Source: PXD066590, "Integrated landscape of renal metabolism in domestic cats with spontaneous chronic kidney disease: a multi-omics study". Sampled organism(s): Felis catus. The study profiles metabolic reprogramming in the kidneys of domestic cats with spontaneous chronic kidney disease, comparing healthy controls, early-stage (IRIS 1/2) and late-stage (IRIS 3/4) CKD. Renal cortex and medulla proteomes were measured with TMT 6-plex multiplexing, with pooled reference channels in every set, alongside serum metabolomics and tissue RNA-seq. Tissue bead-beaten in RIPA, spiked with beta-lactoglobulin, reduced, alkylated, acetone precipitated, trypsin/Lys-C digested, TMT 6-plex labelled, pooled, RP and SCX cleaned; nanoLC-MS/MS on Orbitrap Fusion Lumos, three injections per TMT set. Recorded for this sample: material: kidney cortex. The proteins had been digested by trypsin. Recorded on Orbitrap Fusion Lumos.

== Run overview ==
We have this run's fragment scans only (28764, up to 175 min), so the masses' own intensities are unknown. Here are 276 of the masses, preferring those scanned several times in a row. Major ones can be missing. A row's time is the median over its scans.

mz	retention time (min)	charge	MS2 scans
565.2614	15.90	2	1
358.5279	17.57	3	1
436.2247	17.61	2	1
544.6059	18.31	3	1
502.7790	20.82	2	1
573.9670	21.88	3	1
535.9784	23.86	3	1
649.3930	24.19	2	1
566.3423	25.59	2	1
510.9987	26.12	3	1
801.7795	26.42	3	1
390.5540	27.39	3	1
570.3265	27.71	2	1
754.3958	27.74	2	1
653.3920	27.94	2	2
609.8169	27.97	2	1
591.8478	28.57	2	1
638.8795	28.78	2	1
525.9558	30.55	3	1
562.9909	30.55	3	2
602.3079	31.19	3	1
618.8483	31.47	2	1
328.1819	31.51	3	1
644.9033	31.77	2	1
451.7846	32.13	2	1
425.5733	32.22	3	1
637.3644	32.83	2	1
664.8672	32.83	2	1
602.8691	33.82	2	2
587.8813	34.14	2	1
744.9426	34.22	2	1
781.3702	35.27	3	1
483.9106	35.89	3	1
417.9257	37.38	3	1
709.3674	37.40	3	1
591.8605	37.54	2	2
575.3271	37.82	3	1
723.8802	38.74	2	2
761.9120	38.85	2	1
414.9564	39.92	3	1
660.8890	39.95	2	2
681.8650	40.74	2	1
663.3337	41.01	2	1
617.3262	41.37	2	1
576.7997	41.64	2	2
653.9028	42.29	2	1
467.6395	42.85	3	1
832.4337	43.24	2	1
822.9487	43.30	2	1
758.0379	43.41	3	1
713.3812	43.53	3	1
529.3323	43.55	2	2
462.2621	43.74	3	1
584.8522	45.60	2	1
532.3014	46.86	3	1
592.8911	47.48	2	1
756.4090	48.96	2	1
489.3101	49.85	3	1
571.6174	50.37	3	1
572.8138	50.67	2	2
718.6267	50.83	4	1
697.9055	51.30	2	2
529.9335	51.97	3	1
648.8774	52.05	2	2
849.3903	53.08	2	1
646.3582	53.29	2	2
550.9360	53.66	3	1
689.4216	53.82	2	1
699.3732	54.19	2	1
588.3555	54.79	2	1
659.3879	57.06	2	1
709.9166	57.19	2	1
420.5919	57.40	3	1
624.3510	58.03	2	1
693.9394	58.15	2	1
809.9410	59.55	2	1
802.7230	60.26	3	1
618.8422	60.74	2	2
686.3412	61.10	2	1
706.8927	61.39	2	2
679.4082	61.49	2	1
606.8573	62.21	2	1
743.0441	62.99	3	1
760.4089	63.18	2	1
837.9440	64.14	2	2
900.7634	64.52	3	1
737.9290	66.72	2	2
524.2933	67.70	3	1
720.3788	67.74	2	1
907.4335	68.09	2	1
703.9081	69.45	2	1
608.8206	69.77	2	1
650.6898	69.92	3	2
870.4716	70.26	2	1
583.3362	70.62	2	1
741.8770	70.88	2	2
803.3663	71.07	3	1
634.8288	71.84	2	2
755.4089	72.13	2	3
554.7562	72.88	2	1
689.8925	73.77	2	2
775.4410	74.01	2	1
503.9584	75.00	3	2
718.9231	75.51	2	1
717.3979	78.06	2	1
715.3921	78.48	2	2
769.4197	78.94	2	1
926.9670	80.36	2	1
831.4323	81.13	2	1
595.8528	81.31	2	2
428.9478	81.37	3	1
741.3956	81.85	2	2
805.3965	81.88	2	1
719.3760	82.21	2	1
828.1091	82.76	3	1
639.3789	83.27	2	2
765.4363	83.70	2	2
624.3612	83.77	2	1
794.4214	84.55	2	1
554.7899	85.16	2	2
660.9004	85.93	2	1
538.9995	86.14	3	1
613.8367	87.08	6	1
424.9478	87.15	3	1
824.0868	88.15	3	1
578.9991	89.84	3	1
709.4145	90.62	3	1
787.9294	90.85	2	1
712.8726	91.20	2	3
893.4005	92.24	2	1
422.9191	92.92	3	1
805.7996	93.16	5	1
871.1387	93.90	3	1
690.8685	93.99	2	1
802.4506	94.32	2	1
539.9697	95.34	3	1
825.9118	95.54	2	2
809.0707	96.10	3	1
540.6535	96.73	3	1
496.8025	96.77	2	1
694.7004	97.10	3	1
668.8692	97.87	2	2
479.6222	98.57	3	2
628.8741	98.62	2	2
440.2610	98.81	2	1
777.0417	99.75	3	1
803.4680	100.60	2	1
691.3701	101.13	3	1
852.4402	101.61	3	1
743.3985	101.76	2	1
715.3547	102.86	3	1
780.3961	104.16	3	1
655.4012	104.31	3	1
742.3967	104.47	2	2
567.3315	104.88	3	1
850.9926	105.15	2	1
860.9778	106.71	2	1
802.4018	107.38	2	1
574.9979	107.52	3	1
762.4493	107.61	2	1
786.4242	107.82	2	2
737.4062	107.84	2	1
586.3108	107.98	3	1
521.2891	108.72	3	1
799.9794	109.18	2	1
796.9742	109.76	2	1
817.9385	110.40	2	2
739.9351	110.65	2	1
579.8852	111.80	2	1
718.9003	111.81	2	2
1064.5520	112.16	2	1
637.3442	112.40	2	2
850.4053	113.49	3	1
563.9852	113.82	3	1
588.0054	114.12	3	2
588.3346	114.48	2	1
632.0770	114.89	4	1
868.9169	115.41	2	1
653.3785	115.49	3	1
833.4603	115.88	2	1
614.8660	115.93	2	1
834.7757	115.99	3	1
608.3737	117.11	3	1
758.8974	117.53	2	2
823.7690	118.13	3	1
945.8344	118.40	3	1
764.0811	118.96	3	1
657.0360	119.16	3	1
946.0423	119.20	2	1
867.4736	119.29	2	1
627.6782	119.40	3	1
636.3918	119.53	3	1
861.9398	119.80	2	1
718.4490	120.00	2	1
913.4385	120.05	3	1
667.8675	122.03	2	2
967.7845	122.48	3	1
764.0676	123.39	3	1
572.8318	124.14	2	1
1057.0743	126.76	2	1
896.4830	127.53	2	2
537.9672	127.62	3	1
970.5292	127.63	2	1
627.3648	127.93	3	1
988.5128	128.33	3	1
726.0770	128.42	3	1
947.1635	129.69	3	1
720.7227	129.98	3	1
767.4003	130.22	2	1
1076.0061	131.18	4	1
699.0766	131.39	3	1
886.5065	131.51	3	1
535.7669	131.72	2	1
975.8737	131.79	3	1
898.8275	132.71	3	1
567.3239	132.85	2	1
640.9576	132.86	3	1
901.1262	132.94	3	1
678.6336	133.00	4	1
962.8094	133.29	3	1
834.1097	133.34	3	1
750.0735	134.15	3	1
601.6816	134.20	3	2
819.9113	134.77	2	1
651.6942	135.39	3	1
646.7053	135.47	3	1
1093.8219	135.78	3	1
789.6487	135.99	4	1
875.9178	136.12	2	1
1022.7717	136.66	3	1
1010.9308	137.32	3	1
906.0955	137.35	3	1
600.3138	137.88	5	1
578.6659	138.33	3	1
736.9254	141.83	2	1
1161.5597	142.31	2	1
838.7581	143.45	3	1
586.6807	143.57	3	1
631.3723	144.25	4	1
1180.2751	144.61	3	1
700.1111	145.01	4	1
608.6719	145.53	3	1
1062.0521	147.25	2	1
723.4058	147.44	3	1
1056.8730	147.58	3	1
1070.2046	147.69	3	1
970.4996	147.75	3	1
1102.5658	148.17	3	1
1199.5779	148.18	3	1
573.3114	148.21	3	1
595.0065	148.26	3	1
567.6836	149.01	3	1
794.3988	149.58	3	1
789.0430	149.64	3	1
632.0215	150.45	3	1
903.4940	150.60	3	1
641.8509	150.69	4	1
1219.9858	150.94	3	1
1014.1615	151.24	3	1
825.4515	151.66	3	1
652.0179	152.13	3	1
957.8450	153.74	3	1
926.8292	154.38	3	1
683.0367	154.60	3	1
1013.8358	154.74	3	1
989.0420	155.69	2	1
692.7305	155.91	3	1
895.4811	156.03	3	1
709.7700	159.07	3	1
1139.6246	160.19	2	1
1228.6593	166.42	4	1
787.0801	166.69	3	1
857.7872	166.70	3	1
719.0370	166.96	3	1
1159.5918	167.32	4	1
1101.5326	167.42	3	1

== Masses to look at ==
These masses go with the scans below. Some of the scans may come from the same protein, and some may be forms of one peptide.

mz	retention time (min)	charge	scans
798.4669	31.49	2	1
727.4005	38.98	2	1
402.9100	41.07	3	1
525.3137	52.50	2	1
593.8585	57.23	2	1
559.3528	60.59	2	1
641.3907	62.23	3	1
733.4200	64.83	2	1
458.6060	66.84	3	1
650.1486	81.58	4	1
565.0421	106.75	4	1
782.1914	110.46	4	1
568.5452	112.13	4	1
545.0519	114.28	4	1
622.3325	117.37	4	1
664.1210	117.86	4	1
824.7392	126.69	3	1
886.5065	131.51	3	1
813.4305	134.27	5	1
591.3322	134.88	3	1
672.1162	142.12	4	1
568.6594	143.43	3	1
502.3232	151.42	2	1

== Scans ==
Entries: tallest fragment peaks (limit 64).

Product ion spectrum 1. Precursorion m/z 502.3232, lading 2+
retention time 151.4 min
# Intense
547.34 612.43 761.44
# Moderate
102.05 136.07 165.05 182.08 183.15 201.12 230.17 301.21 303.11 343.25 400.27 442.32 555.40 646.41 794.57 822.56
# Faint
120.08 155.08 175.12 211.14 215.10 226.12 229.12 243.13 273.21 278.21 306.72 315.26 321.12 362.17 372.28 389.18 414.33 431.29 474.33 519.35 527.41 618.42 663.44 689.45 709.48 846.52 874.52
Assignment: (tmt)-IVLGPIY - 0.85
Peak identities: 136.07 [immonium Y] | 182.08 [y1] | 230.17 [intact tag] | 315.26 [a1] | 343.25 [b1] | 414.33 [a2] | 442.32 [b2] | 527.41 [a3] | 555.40 [b3] | 612.43 [b4] | 709.48 [b5] | 794.57 [a6] | 822.56 [b6]

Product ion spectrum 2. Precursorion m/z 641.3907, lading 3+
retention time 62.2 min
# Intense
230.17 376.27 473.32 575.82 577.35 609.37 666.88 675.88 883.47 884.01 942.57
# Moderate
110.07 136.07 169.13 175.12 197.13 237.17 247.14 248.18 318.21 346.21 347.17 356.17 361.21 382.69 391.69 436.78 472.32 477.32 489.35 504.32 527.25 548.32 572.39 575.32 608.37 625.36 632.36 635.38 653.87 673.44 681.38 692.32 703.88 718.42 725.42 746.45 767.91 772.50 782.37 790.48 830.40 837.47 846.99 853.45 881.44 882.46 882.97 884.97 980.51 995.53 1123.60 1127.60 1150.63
Assignment: (tmt)-VK(tmt)GEYDVTVPK(tmt) - 0.99
Peak identities: 136.07 [immonium Y] | 230.17 [intact tag] | 237.17 [y2++] | 376.27 [y1] | 436.78 [b4++] | 473.32 [y2] | 572.39 [y3] | 575.82 [b6++] | 625.36 [b7++] | 635.38 [p-H2O+++] | 666.88 [b8-H2O++] | 673.44 [y4] | 675.88 [b8++] | 725.42 [b9++] | 772.50 [y5] | 1150.63 [b6]

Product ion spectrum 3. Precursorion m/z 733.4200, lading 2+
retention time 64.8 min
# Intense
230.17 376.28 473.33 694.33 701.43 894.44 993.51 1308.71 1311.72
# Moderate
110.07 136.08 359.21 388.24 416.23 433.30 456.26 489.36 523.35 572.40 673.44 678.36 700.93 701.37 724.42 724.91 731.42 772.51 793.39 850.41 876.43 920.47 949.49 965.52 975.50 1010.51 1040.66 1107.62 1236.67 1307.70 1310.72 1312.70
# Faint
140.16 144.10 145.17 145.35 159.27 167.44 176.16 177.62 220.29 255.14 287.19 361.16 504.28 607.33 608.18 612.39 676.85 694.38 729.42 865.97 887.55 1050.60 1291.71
Compared with scan 2, the neutral mass is about 456.32 Da lighter. Recurring here: that scan's y1, y2, y3, y4 and y5.
Assignment: (tmt)-GEYDVTVPK(tmt) - 0.99
Peak identities: 136.08 [immonium Y] | 230.17 [intact tag] | 287.19 [b1] | 376.28 [y1] | 388.24 [a2] | 416.23 [b2] | 473.33 [y2] | 572.40 [y3] | 673.44 [y4] | 694.33 [b4] | 724.42 [p-H2O++] | 724.91 [p-H2O++ isotope] | 772.51 [y5] | 793.39 [b5] | 876.43 [b6-H2O] | 887.55 [y6] | 894.44 [b6] | 965.52 [a7] | 975.50 [b7-H2O] | 993.51 [b7] | 1050.60 [y7]

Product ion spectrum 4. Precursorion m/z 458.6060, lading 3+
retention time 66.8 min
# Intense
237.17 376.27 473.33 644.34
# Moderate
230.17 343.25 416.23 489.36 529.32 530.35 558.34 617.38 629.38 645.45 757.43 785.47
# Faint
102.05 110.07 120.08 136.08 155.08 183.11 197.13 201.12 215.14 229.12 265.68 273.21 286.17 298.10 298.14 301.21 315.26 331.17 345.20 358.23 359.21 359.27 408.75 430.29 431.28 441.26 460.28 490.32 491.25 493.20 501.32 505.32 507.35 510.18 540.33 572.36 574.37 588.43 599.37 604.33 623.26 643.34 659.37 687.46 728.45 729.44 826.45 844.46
Assignment: (tmt)-ADIDISGPK(tmt) - 0.50 or (tmt)-ADIDLSGPK(tmt) - 0.50
The sequence fits with Ile and with Leu.
Peak identities under the best match: 155.08 [internal GP] | 183.11 [internal IS-H2O] | 201.12 [internal IS] | 229.12 [internal DI] | 230.17 [intact tag] | 237.17 [y2++] | 265.68 [y3++] | 273.21 [a1] | 301.21 [b1] | 376.27 [y1] | 416.23 [b2] | 473.33 [y2] | 501.32 [a3] | 529.32 [b3] | 530.35 [y3] | 599.37 [y4-H2O] | 617.38 [y4] | 644.34 [b4] | 757.43 [b5] | 826.45 [b6-H2O] | 844.46 [b6]

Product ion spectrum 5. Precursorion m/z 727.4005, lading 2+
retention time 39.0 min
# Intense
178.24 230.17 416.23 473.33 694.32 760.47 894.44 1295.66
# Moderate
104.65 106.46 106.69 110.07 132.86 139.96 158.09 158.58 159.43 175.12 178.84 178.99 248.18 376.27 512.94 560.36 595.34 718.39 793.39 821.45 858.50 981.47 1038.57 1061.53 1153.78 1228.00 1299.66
Assignment: (tmt)-GEYDVTSPK(tmt) - 0.99
Peak identities: 230.17 [intact tag] | 376.27 [y1] | 416.23 [b2] | 473.33 [y2] | 560.36 [y3] | 694.32 [b4] | 718.39 [p-H2O++] | 760.47 [y5] | 793.39 [b5] | 894.44 [b6] | 981.47 [b7] | 1038.57 [y7]

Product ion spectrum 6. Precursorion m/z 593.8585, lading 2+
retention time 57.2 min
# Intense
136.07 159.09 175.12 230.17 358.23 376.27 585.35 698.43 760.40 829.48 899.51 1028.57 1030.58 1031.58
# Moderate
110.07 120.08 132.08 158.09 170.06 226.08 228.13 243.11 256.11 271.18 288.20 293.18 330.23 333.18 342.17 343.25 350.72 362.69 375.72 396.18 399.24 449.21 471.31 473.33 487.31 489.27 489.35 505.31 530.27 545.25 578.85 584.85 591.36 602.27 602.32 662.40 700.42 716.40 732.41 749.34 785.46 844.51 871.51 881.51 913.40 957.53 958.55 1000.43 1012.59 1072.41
Assignment: (tmt)-QINLSNIR - 0.99
Peak identities: 158.09 [y1-NH3] | 175.12 [y1] | 230.17 [intact tag] | 271.18 [y2-NH3] | 288.20 [y2] | 330.23 [a1] | 358.23 [b1] | 471.31 [b2] | 489.27 [y4] | 584.85 [p-H2O++] | 585.35 [b3] | 698.43 [b4] | 716.40 [y6] | 785.46 [b5] | 829.48 [y7] | 871.51 [a6] | 899.51 [b6] | 1012.59 [b7]

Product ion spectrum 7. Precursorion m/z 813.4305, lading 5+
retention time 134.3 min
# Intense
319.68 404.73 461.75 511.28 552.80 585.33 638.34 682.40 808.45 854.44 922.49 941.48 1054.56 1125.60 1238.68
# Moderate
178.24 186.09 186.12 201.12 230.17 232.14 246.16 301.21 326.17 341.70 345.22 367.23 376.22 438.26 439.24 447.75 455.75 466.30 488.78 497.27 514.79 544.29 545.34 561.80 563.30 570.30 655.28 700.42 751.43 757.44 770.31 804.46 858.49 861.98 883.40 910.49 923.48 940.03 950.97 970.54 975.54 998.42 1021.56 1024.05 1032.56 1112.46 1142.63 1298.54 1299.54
Assignment: (tmt)-HVGDLGNVTAGK(tmt)DGVANVSMEDSLIALSGDHSIIGR - 0.99
Peak identities: 186.09 [internal AN] | 201.12 [internal VT] | 230.17 [intact tag] | 232.14 [y2] | 319.68 [b4++] | 345.22 [y3] | 367.23 [b1] | 376.22 [b5++] | 404.73 [b6++] | 461.75 [b7++] | 466.30 [b2] | 511.28 [b8++] | 545.34 [y5] | 552.80 [b9-H2O++] | 561.80 [b9++] | 563.30 [y11++] | 638.34 [b4] | 682.40 [y6] | 751.43 [b5] | 804.46 [b12++] | 808.45 [b6] | 854.44 [y8] | 861.98 [b13++] | 922.49 [b7] | 940.03 [b15++] | 941.48 [y9] | 950.97 [y18++] | 975.54 [b16++] | 1021.56 [b8] | 1024.05 [b17-NH3++] | 1032.56 [b17++] | 1054.56 [y10] | 1125.60 [y11] | 1238.68 [y12]
Probably mixed in: (tmt)-AHFPLDTQWNDLDYMDAR, charge 3, m/z 813.05; its peaks: 246.16 [y2] | 438.26 [b2] | 585.33 [b3] | 655.28 [y5] | 770.31 [y6] | 883.40 [y7] | 910.49 [b6] | 998.42 [y8] | 1112.46 [y9] | 1298.54 [y10]

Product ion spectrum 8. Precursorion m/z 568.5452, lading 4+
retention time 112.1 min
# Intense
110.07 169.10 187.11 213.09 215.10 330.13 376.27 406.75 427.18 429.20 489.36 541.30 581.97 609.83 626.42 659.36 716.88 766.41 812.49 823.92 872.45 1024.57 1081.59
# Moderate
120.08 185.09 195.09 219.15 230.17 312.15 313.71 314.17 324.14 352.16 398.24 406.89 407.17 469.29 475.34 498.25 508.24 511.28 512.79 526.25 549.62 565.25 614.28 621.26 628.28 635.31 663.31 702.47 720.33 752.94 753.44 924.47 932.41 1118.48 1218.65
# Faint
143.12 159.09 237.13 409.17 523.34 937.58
Assignment: VDVDVPDVDVHGPDWHLK(tmt) - 0.99
Peak identities: 110.07 [immonium H] | 159.09 [immonium W] | 185.09 [internal PD-CO] | 187.11 [a2] | 195.09 [internal HG] | 213.09 [internal PD] | 215.10 [b2] | 230.17 [intact tag] | 237.13 [internal VH] | 312.15 [internal DVP] | 313.71 [y3++] | 314.17 [b3] | 324.14 [internal WH] | 330.13 [internal DVD] | 352.16 [internal DVH] | 376.27 [y1] | 398.24 [y4-NH3++] | 406.75 [y4++] | 406.89 [y8+++] | 407.17 [internal HGPD] | 427.18 [internal DVPD] | 429.20 [b4] | 489.36 [y2] | 511.28 [y11+++] | 512.79 [y6++] | 526.25 [internal PDVDV] | 541.30 [y7++] | 549.62 [y12+++] | 581.97 [y13+++] | 609.83 [y8++] | 626.42 [y3] | 659.36 [y9++] | 663.31 [internal PDVDVH] | 716.88 [y10++] | 766.41 [y11++] | 812.49 [y4] | 823.92 [y12++] | 872.45 [y13++] | 1024.57 [y6] | 1081.59 [y7] | 1218.65 [y8]

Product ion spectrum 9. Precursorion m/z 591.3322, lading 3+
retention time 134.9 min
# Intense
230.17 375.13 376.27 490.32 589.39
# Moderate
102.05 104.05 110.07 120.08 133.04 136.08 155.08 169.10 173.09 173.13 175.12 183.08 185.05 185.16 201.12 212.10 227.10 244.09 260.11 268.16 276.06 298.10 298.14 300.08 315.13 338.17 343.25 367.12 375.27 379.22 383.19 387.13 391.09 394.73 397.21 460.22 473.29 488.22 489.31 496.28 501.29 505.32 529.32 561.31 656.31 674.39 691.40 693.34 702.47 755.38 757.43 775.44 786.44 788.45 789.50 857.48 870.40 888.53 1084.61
Assignment: MQDLPAVDLSLVNK(tmt) - 0.99
Peak identities: 104.05 [immonium M] | 169.10 [internal PA] | 173.13 [internal LS-CO] | 201.12 [internal LS] | 230.17 [intact tag] | 244.09 [internal QD] | 260.11 [b2] | 268.16 [internal PAV] | 375.13 [b3] | 376.27 [y1] | 383.19 [internal PAVD] | 397.21 [internal DLPA] | 460.22 [a4] | 473.29 [y2-NH3] | 488.22 [b4] | 490.32 [y2] | 496.28 [internal PAVDL] | 589.39 [y3] | 656.31 [b6] | 702.47 [y4] | 755.38 [b7] | 789.50 [y5] | 870.40 [b8]

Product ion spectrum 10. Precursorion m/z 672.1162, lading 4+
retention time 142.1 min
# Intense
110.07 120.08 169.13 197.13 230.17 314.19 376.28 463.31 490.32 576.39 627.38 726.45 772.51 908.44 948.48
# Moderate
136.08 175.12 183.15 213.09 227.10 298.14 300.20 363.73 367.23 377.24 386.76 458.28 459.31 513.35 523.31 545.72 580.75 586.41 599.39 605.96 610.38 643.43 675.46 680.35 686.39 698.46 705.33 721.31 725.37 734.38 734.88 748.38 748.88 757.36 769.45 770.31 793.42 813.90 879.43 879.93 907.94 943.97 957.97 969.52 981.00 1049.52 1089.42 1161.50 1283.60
Assignment: (tmt)-FLHVPDTFDGHFDGVPVLSK(tmt) - 0.99
Peak identities: 110.07 [immonium H] | 120.08 [immonium F] | 169.13 [internal VP-CO] | 197.13 [internal VP] | 213.09 [internal PD] | 230.17 [intact tag] | 314.19 [b3++] | 363.73 [b4++] | 376.28 [y1] | 377.24 [b1] | 386.76 [y5++] | 463.31 [y2] | 490.32 [b2] | 576.39 [y3] | 599.39 [a3] | 627.38 [b3] | 675.46 [y4] | 698.46 [a4] | 726.45 [b4] | 748.38 [b11++] | 748.88 [b11++ isotope] | 772.51 [y5] | 879.43 [b13++] | 907.94 [b14++] | 908.44 [b14++ isotope]

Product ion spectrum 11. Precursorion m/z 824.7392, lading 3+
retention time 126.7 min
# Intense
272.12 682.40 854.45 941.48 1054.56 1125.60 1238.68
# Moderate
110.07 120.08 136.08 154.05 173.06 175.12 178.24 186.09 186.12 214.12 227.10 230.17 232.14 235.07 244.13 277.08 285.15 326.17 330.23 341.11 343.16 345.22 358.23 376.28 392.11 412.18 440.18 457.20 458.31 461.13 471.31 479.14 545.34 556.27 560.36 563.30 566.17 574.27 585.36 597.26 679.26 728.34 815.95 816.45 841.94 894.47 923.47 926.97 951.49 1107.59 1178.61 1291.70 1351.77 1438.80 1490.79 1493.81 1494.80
Against scan 7, the neutral mass is about 1590.92 Da lighter. Shared peaks include scan 7's y5, y6, y8, y9, y10, y11, y11++ and y12.
Assignment: DGVANVSM(ox)EDSLIALSGDHSIIGR - 0.99
Peak identities: 110.07 [immonium H] | 173.06 [b2] | 175.12 [y1] | 186.09 [internal AN] | 186.12 [internal NV-CO] | 214.12 [internal NV] | 232.14 [y2] | 235.07 [internal SM(ox)] | 244.13 [a3] | 272.12 [b3] | 277.08 [internal M(ox)E] | 285.15 [internal VAN] | 343.16 [b4] | 345.22 [y3] | 392.11 [internal M(ox)ED] | 440.18 [b5-NH3] | 457.20 [b5] | 458.31 [y4] | 479.14 [internal SM(ox)ED] | 545.34 [y5] | 556.27 [b6] | 563.30 [y11++] | 682.40 [y6] | 841.94 [y16++] | 854.45 [y8] | 923.47 [y9-H2O] | 941.48 [y9] | 1054.56 [y10] | 1107.59 [y11-H2O] | 1125.60 [y11] | 1238.68 [y12] | 1351.77 [y13] | 1438.80 [y14]

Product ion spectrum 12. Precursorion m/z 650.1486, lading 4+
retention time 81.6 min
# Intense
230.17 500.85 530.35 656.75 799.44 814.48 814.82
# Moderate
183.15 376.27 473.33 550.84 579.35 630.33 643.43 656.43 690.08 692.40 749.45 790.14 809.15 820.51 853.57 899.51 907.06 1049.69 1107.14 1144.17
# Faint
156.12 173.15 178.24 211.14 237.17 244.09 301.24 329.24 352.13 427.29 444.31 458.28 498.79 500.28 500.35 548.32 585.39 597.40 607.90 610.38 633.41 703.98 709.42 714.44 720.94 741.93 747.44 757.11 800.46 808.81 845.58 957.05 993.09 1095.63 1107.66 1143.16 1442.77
Assignment: (tmt)-VEGDLK(tmt)GPEVDIK(tmt)GPK(tmt) - 0.99
Peak identities: 230.17 [intact tag] | 237.17 [y2++] | 301.24 [a1] | 329.24 [b1] | 376.27 [y1] | 444.31 [y4++] | 458.28 [b2] | 473.33 [y2] | 500.85 [y5++] | 530.35 [y3] | 550.84 [b6++] | 579.35 [b7++] | 607.90 [y7++] | 630.33 [b4] | 656.75 [y12+++] | 690.08 [b13+++] | 692.40 [b9++] | 720.94 [y9++] | 741.93 [b10++] | 749.45 [y10++] | 757.11 [y15+++] | 799.44 [b11++]

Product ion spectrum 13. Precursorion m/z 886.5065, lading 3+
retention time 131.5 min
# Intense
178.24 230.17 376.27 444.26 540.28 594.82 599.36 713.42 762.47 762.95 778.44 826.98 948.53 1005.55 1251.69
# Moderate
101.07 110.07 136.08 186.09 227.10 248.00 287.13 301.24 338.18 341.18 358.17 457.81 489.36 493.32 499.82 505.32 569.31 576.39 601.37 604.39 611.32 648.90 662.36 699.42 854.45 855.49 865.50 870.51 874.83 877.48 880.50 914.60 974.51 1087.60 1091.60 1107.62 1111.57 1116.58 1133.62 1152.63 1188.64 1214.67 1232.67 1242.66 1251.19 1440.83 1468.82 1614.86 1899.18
Assignment: (tmt)-VDIK(tmt)APDVEVQGADWSLK(tmt) - 0.99
Peak identities: 101.07 [immonium Q] | 186.09 [internal QG] | 230.17 [intact tag] | 301.24 [a1] | 376.27 [y1] | 444.26 [b2] | 457.81 [b4++] | 489.36 [y2] | 493.32 [b5++] | 576.39 [y3] | 599.36 [b7++] | 648.90 [b8++] | 713.42 [b9++] | 762.47 [y4] | 762.95 [b10++] | 826.98 [b11++] | 855.49 [b12++] | 880.50 [p-H2O+++] | 914.60 [b4] | 948.53 [y6] | 1005.55 [y7] | 1107.62 [y16++] | 1116.58 [y8-NH3] | 1133.62 [y8] | 1214.67 [y9-H2O] | 1232.67 [y9]

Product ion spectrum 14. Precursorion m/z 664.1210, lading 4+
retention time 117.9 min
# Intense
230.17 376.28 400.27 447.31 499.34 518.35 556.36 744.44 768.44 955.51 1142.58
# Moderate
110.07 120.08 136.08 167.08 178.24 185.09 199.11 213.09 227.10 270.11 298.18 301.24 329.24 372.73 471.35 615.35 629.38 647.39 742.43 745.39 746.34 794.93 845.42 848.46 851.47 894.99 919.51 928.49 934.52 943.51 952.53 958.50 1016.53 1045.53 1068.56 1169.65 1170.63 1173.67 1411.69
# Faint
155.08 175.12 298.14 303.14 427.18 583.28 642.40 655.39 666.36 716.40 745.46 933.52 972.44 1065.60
Assignment: (tmt)-VAVGPDPSLVYRPDVDPEAAK(tmt) - 0.99
Peak identities: 136.08 [immonium Y] | 155.08 [internal GP] | 167.08 [internal PS-H2O] | 185.09 [internal PS] | 199.11 [internal PE-CO] | 213.09 [internal PD] | 227.10 [internal PE] | 230.17 [intact tag] | 270.11 [internal GPD] | 298.14 [internal PEA] | 298.18 [internal PSL] | 301.24 [a1] | 329.24 [b1] | 372.73 [y5++] | 376.28 [y1] | 400.27 [b2] | 427.18 [internal PDVD] | 447.31 [y2] | 471.35 [a3] | 499.34 [b3] | 518.35 [y3] | 556.36 [b4] | 629.38 [y4-H2O] | 647.39 [y4] | 716.40 [internal PSLVYR] | 742.43 [b12++] | 744.44 [y5] | 745.39 [y11++] | 768.44 [b6] | 794.93 [y12++] | 848.46 [b14++] | 851.47 [y13++] | 894.99 [y14++] | 934.52 [b8-H2O] | 943.51 [y15++] | 952.53 [b8] | 955.51 [b16++] | 1068.56 [b18++]

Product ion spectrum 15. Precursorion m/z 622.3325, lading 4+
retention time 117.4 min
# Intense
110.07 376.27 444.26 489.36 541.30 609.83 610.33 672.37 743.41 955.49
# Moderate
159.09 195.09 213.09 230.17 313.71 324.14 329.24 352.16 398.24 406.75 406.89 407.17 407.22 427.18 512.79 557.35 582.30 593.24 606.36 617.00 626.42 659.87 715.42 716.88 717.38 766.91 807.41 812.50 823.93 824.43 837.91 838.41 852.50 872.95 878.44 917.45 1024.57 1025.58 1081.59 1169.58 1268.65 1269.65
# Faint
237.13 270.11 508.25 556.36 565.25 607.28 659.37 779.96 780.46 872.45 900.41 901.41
Assignment: (tmt)-VDIDAPDVDVHGPDWHLK(tmt) - 0.99
Peak identities: 110.07 [immonium H] | 159.09 [immonium W] | 195.09 [internal HG] | 213.09 [internal PD] | 230.17 [intact tag] | 237.13 [internal VH] | 270.11 [internal GPD] | 313.71 [y3++] | 324.14 [internal WH] | 329.24 [b1] | 352.16 [internal DVH] | 376.27 [y1] | 398.24 [y4-NH3++] | 406.75 [y4++] | 406.89 [y8+++] | 407.17 [internal HGPD] | 407.22 [y8+++ isotope] | 427.18 [internal PDVD] | 444.26 [b2] | 489.36 [y2] | 512.79 [y6++] | 541.30 [y7++] | 557.35 [b3] | 609.83 [y8++] | 610.33 [y8++ isotope] | 626.42 [y3] | 659.37 [y9++] | 659.87 [y9++ isotope] | 672.37 [b4] | 715.42 [a5] | 716.88 [y10++] | 717.38 [y10++ isotope] | 743.41 [b5] | 812.50 [y4] | 823.93 [y12++] | 824.43 [y12++ isotope] | 837.91 [b14++] | 838.41 [b14++ isotope] | 872.45 [y13++] | 955.49 [b7] | 1024.57 [y6] | 1025.58 [y6 isotope] | 1081.59 [y7] | 1169.58 [b9] | 1268.65 [b10] | 1269.65 [b10 isotope]

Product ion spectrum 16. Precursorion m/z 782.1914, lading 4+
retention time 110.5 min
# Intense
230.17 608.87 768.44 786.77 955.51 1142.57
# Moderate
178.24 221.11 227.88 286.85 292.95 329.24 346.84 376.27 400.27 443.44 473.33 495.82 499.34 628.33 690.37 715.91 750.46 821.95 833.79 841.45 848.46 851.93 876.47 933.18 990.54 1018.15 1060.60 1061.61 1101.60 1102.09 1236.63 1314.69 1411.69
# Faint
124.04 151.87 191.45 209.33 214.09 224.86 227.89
Against scan 14, the neutral mass is about 472.28 Da heavier. Shared peaks include that scan's b1, b2, b3, b6, b14++, b16++ and y1. Shifted by that mass, divided by the ion's charge: scan 14's y5++ to 608.87 (y7++ here).
Assignment: (tmt)-VAVGPDPSLVYRPDVDPEAAK(tmt)DK(tmt) - 0.90
Peak identities: 230.17 [intact tag] | 329.24 [b1] | 376.27 [y1] | 400.27 [b2] | 495.82 [y5++] | 499.34 [b3] | 608.87 [y7++] | 715.91 [y9++] | 768.44 [b6] | 786.77 [y17+++] | 821.95 [y11++] | 848.46 [b14++] | 876.47 [y20+++] | 933.18 [y22+++] | 955.51 [b16++]

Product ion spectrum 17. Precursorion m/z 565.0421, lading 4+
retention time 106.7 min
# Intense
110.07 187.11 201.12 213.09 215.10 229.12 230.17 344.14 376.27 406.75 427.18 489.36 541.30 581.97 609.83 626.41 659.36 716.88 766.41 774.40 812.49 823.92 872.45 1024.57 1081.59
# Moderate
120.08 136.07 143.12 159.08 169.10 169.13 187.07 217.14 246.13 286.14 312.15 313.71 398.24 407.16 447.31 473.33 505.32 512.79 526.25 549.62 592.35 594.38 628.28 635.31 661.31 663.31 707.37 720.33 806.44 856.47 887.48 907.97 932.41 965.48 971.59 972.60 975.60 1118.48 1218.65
Against scan 15, this peptide measures about 229.16 Da lighter. Recurring here: scan 15's y6++, y7, y7++, y8++, y9++, y10++, y12++ and y13++. Shifted by that mass: that scan's b2 to 215.10.
Assignment: VDIDAPDVDVHGPDWHLK(tmt) - 0.99
Peak identities: 110.07 [immonium H] | 159.08 [internal DA-CO] | 169.10 [internal AP] | 187.07 [internal DA] | 187.11 [a2] | 201.12 [internal DI-CO] | 213.09 [internal PD] | 215.10 [b2] | 229.12 [internal DI] | 230.17 [intact tag] | 312.15 [internal PDV] | 313.71 [y3++] | 344.14 [internal DID] | 376.27 [y1] | 398.24 [y4-NH3++] | 406.75 [y4++] | 407.16 [internal HGPD] | 427.18 [internal PDVD] | 489.36 [y2] | 512.79 [y6++] | 526.25 [internal PDVDV] | 541.30 [y7++] | 549.62 [y12+++] | 581.97 [y13+++] | 609.83 [y8++] | 626.41 [y3] | 659.36 [y9++] | 663.31 [internal PDVDVH] | 716.88 [y10++] | 766.41 [y11++] | 812.49 [y4] | 823.92 [y12++] | 872.45 [y13++] | 907.97 [y14++] | 965.48 [y15++] | 1024.57 [y6] | 1081.59 [y7] | 1218.65 [y8]

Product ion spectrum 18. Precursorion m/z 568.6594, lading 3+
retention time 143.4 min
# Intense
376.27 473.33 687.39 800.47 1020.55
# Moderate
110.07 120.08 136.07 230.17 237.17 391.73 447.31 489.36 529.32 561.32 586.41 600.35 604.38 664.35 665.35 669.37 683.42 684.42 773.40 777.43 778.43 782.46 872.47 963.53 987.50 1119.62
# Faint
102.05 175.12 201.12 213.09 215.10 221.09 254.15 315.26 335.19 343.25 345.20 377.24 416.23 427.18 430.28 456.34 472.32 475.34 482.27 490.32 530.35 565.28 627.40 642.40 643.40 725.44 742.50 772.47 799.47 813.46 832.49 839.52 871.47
Assignment: (tmt)-ISMPDVDLDLK(tmt) - 0.99
Peak identities: 230.17 [intact tag] | 315.26 [a1] | 343.25 [b1] | 376.27 [y1] | 427.18 [internal PDVD] | 430.28 [b2] | 489.36 [y2] | 561.32 [b3] | 604.38 [y3] | 773.40 [b5] | 832.49 [y5] | 872.47 [b6] | 987.50 [b7]
Probably mixed in: (tmt)-DYGVLLEGPGIALR, charge 3, m/z 568.00; its peaks: 175.12 [y1] | 472.32 [y4] | 565.28 [b3] | 664.35 [b4] | 683.42 [y7] | 777.43 [b5]

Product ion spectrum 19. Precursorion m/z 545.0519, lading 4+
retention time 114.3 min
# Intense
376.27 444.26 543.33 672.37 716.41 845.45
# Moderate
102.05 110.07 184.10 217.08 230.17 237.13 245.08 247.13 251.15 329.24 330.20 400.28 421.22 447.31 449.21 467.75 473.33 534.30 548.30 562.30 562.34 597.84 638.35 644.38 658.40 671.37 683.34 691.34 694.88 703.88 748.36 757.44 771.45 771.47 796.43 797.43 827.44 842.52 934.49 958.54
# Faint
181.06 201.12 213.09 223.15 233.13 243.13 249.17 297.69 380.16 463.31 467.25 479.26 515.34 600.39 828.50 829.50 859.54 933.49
Assignment: (tmt)-VDVEVPDVHIEGPDAK(tmt) - 0.99
Peak identities: 102.05 [immonium E] | 110.07 [immonium H] | 213.09 [internal PD] | 223.15 [internal HI-CO] | 230.17 [intact tag] | 237.13 [internal VH] | 243.13 [internal IE] | 251.15 [internal HI] | 329.24 [b1] | 330.20 [y4++] | 376.27 [y1] | 444.26 [b2] | 447.31 [y2] | 449.21 [internal PDVH] | 479.26 [internal VHIE] | 515.34 [a3] | 543.33 [b3] | 548.30 [y8++] | 562.30 [internal PDVHI] | 562.34 [y3] | 597.84 [y9++] | 644.38 [a4] | 672.37 [b4] | 691.34 [internal PDVHIE] | 703.88 [y11++] | 716.41 [y5] | 771.45 [b5] | 827.44 [y6-H2O] | 845.45 [y6] | 958.54 [y7]

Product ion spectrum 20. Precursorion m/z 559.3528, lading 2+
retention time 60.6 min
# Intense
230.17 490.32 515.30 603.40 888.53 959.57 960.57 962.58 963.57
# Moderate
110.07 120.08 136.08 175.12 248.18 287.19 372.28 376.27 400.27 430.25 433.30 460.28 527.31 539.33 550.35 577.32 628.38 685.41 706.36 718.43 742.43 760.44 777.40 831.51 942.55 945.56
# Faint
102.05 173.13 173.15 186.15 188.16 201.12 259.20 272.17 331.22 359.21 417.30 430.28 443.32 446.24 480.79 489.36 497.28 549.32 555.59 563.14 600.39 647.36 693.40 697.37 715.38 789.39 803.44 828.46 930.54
Assignment: (tmt)-GLDLGGK(tmt) - 0.99
Peak identities: 230.17 [intact tag] | 259.20 [a1] | 287.19 [b1] | 372.28 [a2] | 376.27 [y1] | 400.27 [b2] | 433.30 [y2] | 490.32 [y3] | 515.30 [b3] | 550.35 [p-H2O++] | 600.39 [a4] | 603.40 [y4] | 628.38 [b4] | 685.41 [b5] | 718.43 [y5] | 742.43 [b6] | 831.51 [y6]

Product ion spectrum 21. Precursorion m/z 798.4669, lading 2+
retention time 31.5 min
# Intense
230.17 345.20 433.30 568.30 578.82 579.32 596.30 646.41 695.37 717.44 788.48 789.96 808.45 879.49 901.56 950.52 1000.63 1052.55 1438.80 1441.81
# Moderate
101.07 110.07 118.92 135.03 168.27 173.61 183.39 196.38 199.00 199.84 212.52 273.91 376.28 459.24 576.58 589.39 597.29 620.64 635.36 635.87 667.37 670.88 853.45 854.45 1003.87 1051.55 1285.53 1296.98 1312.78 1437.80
Assignment: (tmt)-DNHVLAAGGVGK(tmt) - 0.99
Peak identities: 110.07 [immonium H] | 230.17 [intact tag] | 345.20 [b1] | 376.28 [y1] | 433.30 [y2] | 459.24 [b2] | 568.30 [a3] | 589.39 [y4] | 596.30 [b3] | 646.41 [y5] | 667.37 [a4] | 695.37 [b4] | 717.44 [y6] | 788.48 [y7] | 789.96 [p-NH3++] | 808.45 [b5] | 879.49 [b6] | 901.56 [y8] | 950.52 [b7] | 1000.63 [y9]

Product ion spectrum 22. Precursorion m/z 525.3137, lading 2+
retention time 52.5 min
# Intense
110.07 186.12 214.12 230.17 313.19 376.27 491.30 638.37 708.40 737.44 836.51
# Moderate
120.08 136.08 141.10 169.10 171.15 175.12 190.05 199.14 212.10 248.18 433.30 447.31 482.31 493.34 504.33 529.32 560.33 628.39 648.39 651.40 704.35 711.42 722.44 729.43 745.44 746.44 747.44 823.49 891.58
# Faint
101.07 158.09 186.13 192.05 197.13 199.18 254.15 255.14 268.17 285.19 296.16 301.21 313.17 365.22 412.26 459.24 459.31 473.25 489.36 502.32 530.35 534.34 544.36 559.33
Assignment: NVVVFDK(tmt) - 0.95
Peak identities: 120.08 [immonium F] | 171.15 [internal VV-CO] | 186.12 [a2] | 199.14 [internal VV] | 214.12 [b2] | 230.17 [intact tag] | 285.19 [a3] | 296.16 [b3-NH3] | 313.19 [b3] | 376.27 [y1] | 412.26 [b4] | 491.30 [y2] | 559.33 [b5] | 638.37 [y3] | 737.44 [y4] | 836.51 [y5]

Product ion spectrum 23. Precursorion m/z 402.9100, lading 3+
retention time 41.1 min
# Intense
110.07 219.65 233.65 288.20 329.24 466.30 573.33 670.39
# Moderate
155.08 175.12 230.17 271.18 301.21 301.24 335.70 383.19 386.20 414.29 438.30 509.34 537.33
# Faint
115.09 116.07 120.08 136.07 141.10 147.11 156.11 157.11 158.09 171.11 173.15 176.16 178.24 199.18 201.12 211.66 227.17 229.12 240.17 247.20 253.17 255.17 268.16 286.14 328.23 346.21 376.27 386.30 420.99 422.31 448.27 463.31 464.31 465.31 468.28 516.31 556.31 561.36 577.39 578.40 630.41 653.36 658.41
Assignment: (tmt)-VHAPGLDLR - 0.99
Peak identities: 110.07 [immonium H] | 155.08 [internal PG] | 157.11 [y1-H2O] | 158.09 [y1-NH3] | 171.11 [internal GL] | 175.12 [y1] | 201.12 [internal LD-CO] | 229.12 [internal LD] | 230.17 [intact tag] | 233.65 [b2++] | 268.16 [internal PGL] | 271.18 [y2-NH3] | 286.14 [internal GLD] | 288.20 [y2] | 301.24 [a1] | 329.24 [b1] | 335.70 [y6++] | 346.21 [b5++] | 383.19 [internal PGLD] | 386.20 [y3-NH3] | 438.30 [a2] | 466.30 [b2] | 509.34 [a3] | 516.31 [y4] | 537.33 [b3] | 556.31 [y5-NH3] | 573.33 [y5] | 653.36 [y6-NH3] | 670.39 [y6]

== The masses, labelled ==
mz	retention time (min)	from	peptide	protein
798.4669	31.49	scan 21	(tmt)-DNHVLAAGGVGK(tmt)	QPRT
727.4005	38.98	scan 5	(tmt)-GEYDVTSPK(tmt)	AHNAK
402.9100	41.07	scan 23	(tmt)-VHAPGLDLR	AHNAK
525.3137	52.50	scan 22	NVVVFDK(tmt)	PRPF19
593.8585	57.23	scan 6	(tmt)-QINLSNIR	SND1
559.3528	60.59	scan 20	(tmt)-GLDLGGK(tmt)	AHNAK
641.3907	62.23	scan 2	(tmt)-VK(tmt)GEYDVTVPK(tmt)	AHNAK
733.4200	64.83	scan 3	(tmt)-GEYDVTVPK(tmt)	AHNAK
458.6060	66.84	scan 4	(tmt)-ADIDISGPK(tmt) (I or L uncertain)	AHNAK
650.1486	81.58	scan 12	(tmt)-VEGDLK(tmt)GPEVDIK(tmt)GPK(tmt)	AHNAK
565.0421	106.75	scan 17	VDIDAPDVDVHGPDWHLK(tmt)	AHNAK
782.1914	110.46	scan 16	(tmt)-VAVGPDPSLVYRPDVDPEAAK(tmt)DK(tmt)	MIOX
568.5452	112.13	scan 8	VDVDVPDVDVHGPDWHLK(tmt)	AHNAK
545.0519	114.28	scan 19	(tmt)-VDVEVPDVHIEGPDAK(tmt)	AHNAK
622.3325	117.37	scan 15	(tmt)-VDIDAPDVDVHGPDWHLK(tmt)	AHNAK
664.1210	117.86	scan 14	(tmt)-VAVGPDPSLVYRPDVDPEAAK(tmt)	MIOX
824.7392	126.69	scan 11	DGVANVSM(ox)EDSLIALSGDHSIIGR	Superoxide dismutase [Cu-Zn] (A0ABI7XFM9)
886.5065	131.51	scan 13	(tmt)-VDIK(tmt)APDVEVQGADWSLK(tmt)	AHNAK
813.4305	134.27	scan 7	(tmt)-HVGDLGNVTAGK(tmt)DGVANVSMEDSLIALSGDHSIIGR	Superoxide dismutase [Cu-Zn] (A0ABI7XFM9)
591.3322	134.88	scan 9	MQDLPAVDLSLVNK(tmt)	KYNU
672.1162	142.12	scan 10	(tmt)-FLHVPDTFDGHFDGVPVLSK(tmt)	ITIH2
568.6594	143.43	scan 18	(tmt)-ISMPDVDLDLK(tmt)	AHNAK
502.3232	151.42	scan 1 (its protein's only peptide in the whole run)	(tmt)-IVLGPIY	MT-ND4 (rests on one peptide)

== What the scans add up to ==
- Scans 2, 3, 4, 5, 8, 12, 13, 15, 17, 18, 19, 20 and 23: 12 peptides of PDZ domain-containing protein (AHNAK, A0ABI8ARC1). These scans cover residues 266-272, 711-719, 830-840, 1106-1123, 1151-1159, 2591-2606, 2863-2880, 3773-3790, 4211-4226, 4708-4718 and 5183-5191 of its 5751 residues.
- Scans 7 and 11: 2 peptides of Superoxide dismutase [Cu-Zn] (A0ABI7XFM9). These scans cover residues 95-130 of its 168 residues.
- Scans 14 and 16: 2 peptides of Inositol oxygenase (MIOX, A0ABI7ZJD1). These scans cover residues 3-25 of its 285 residues.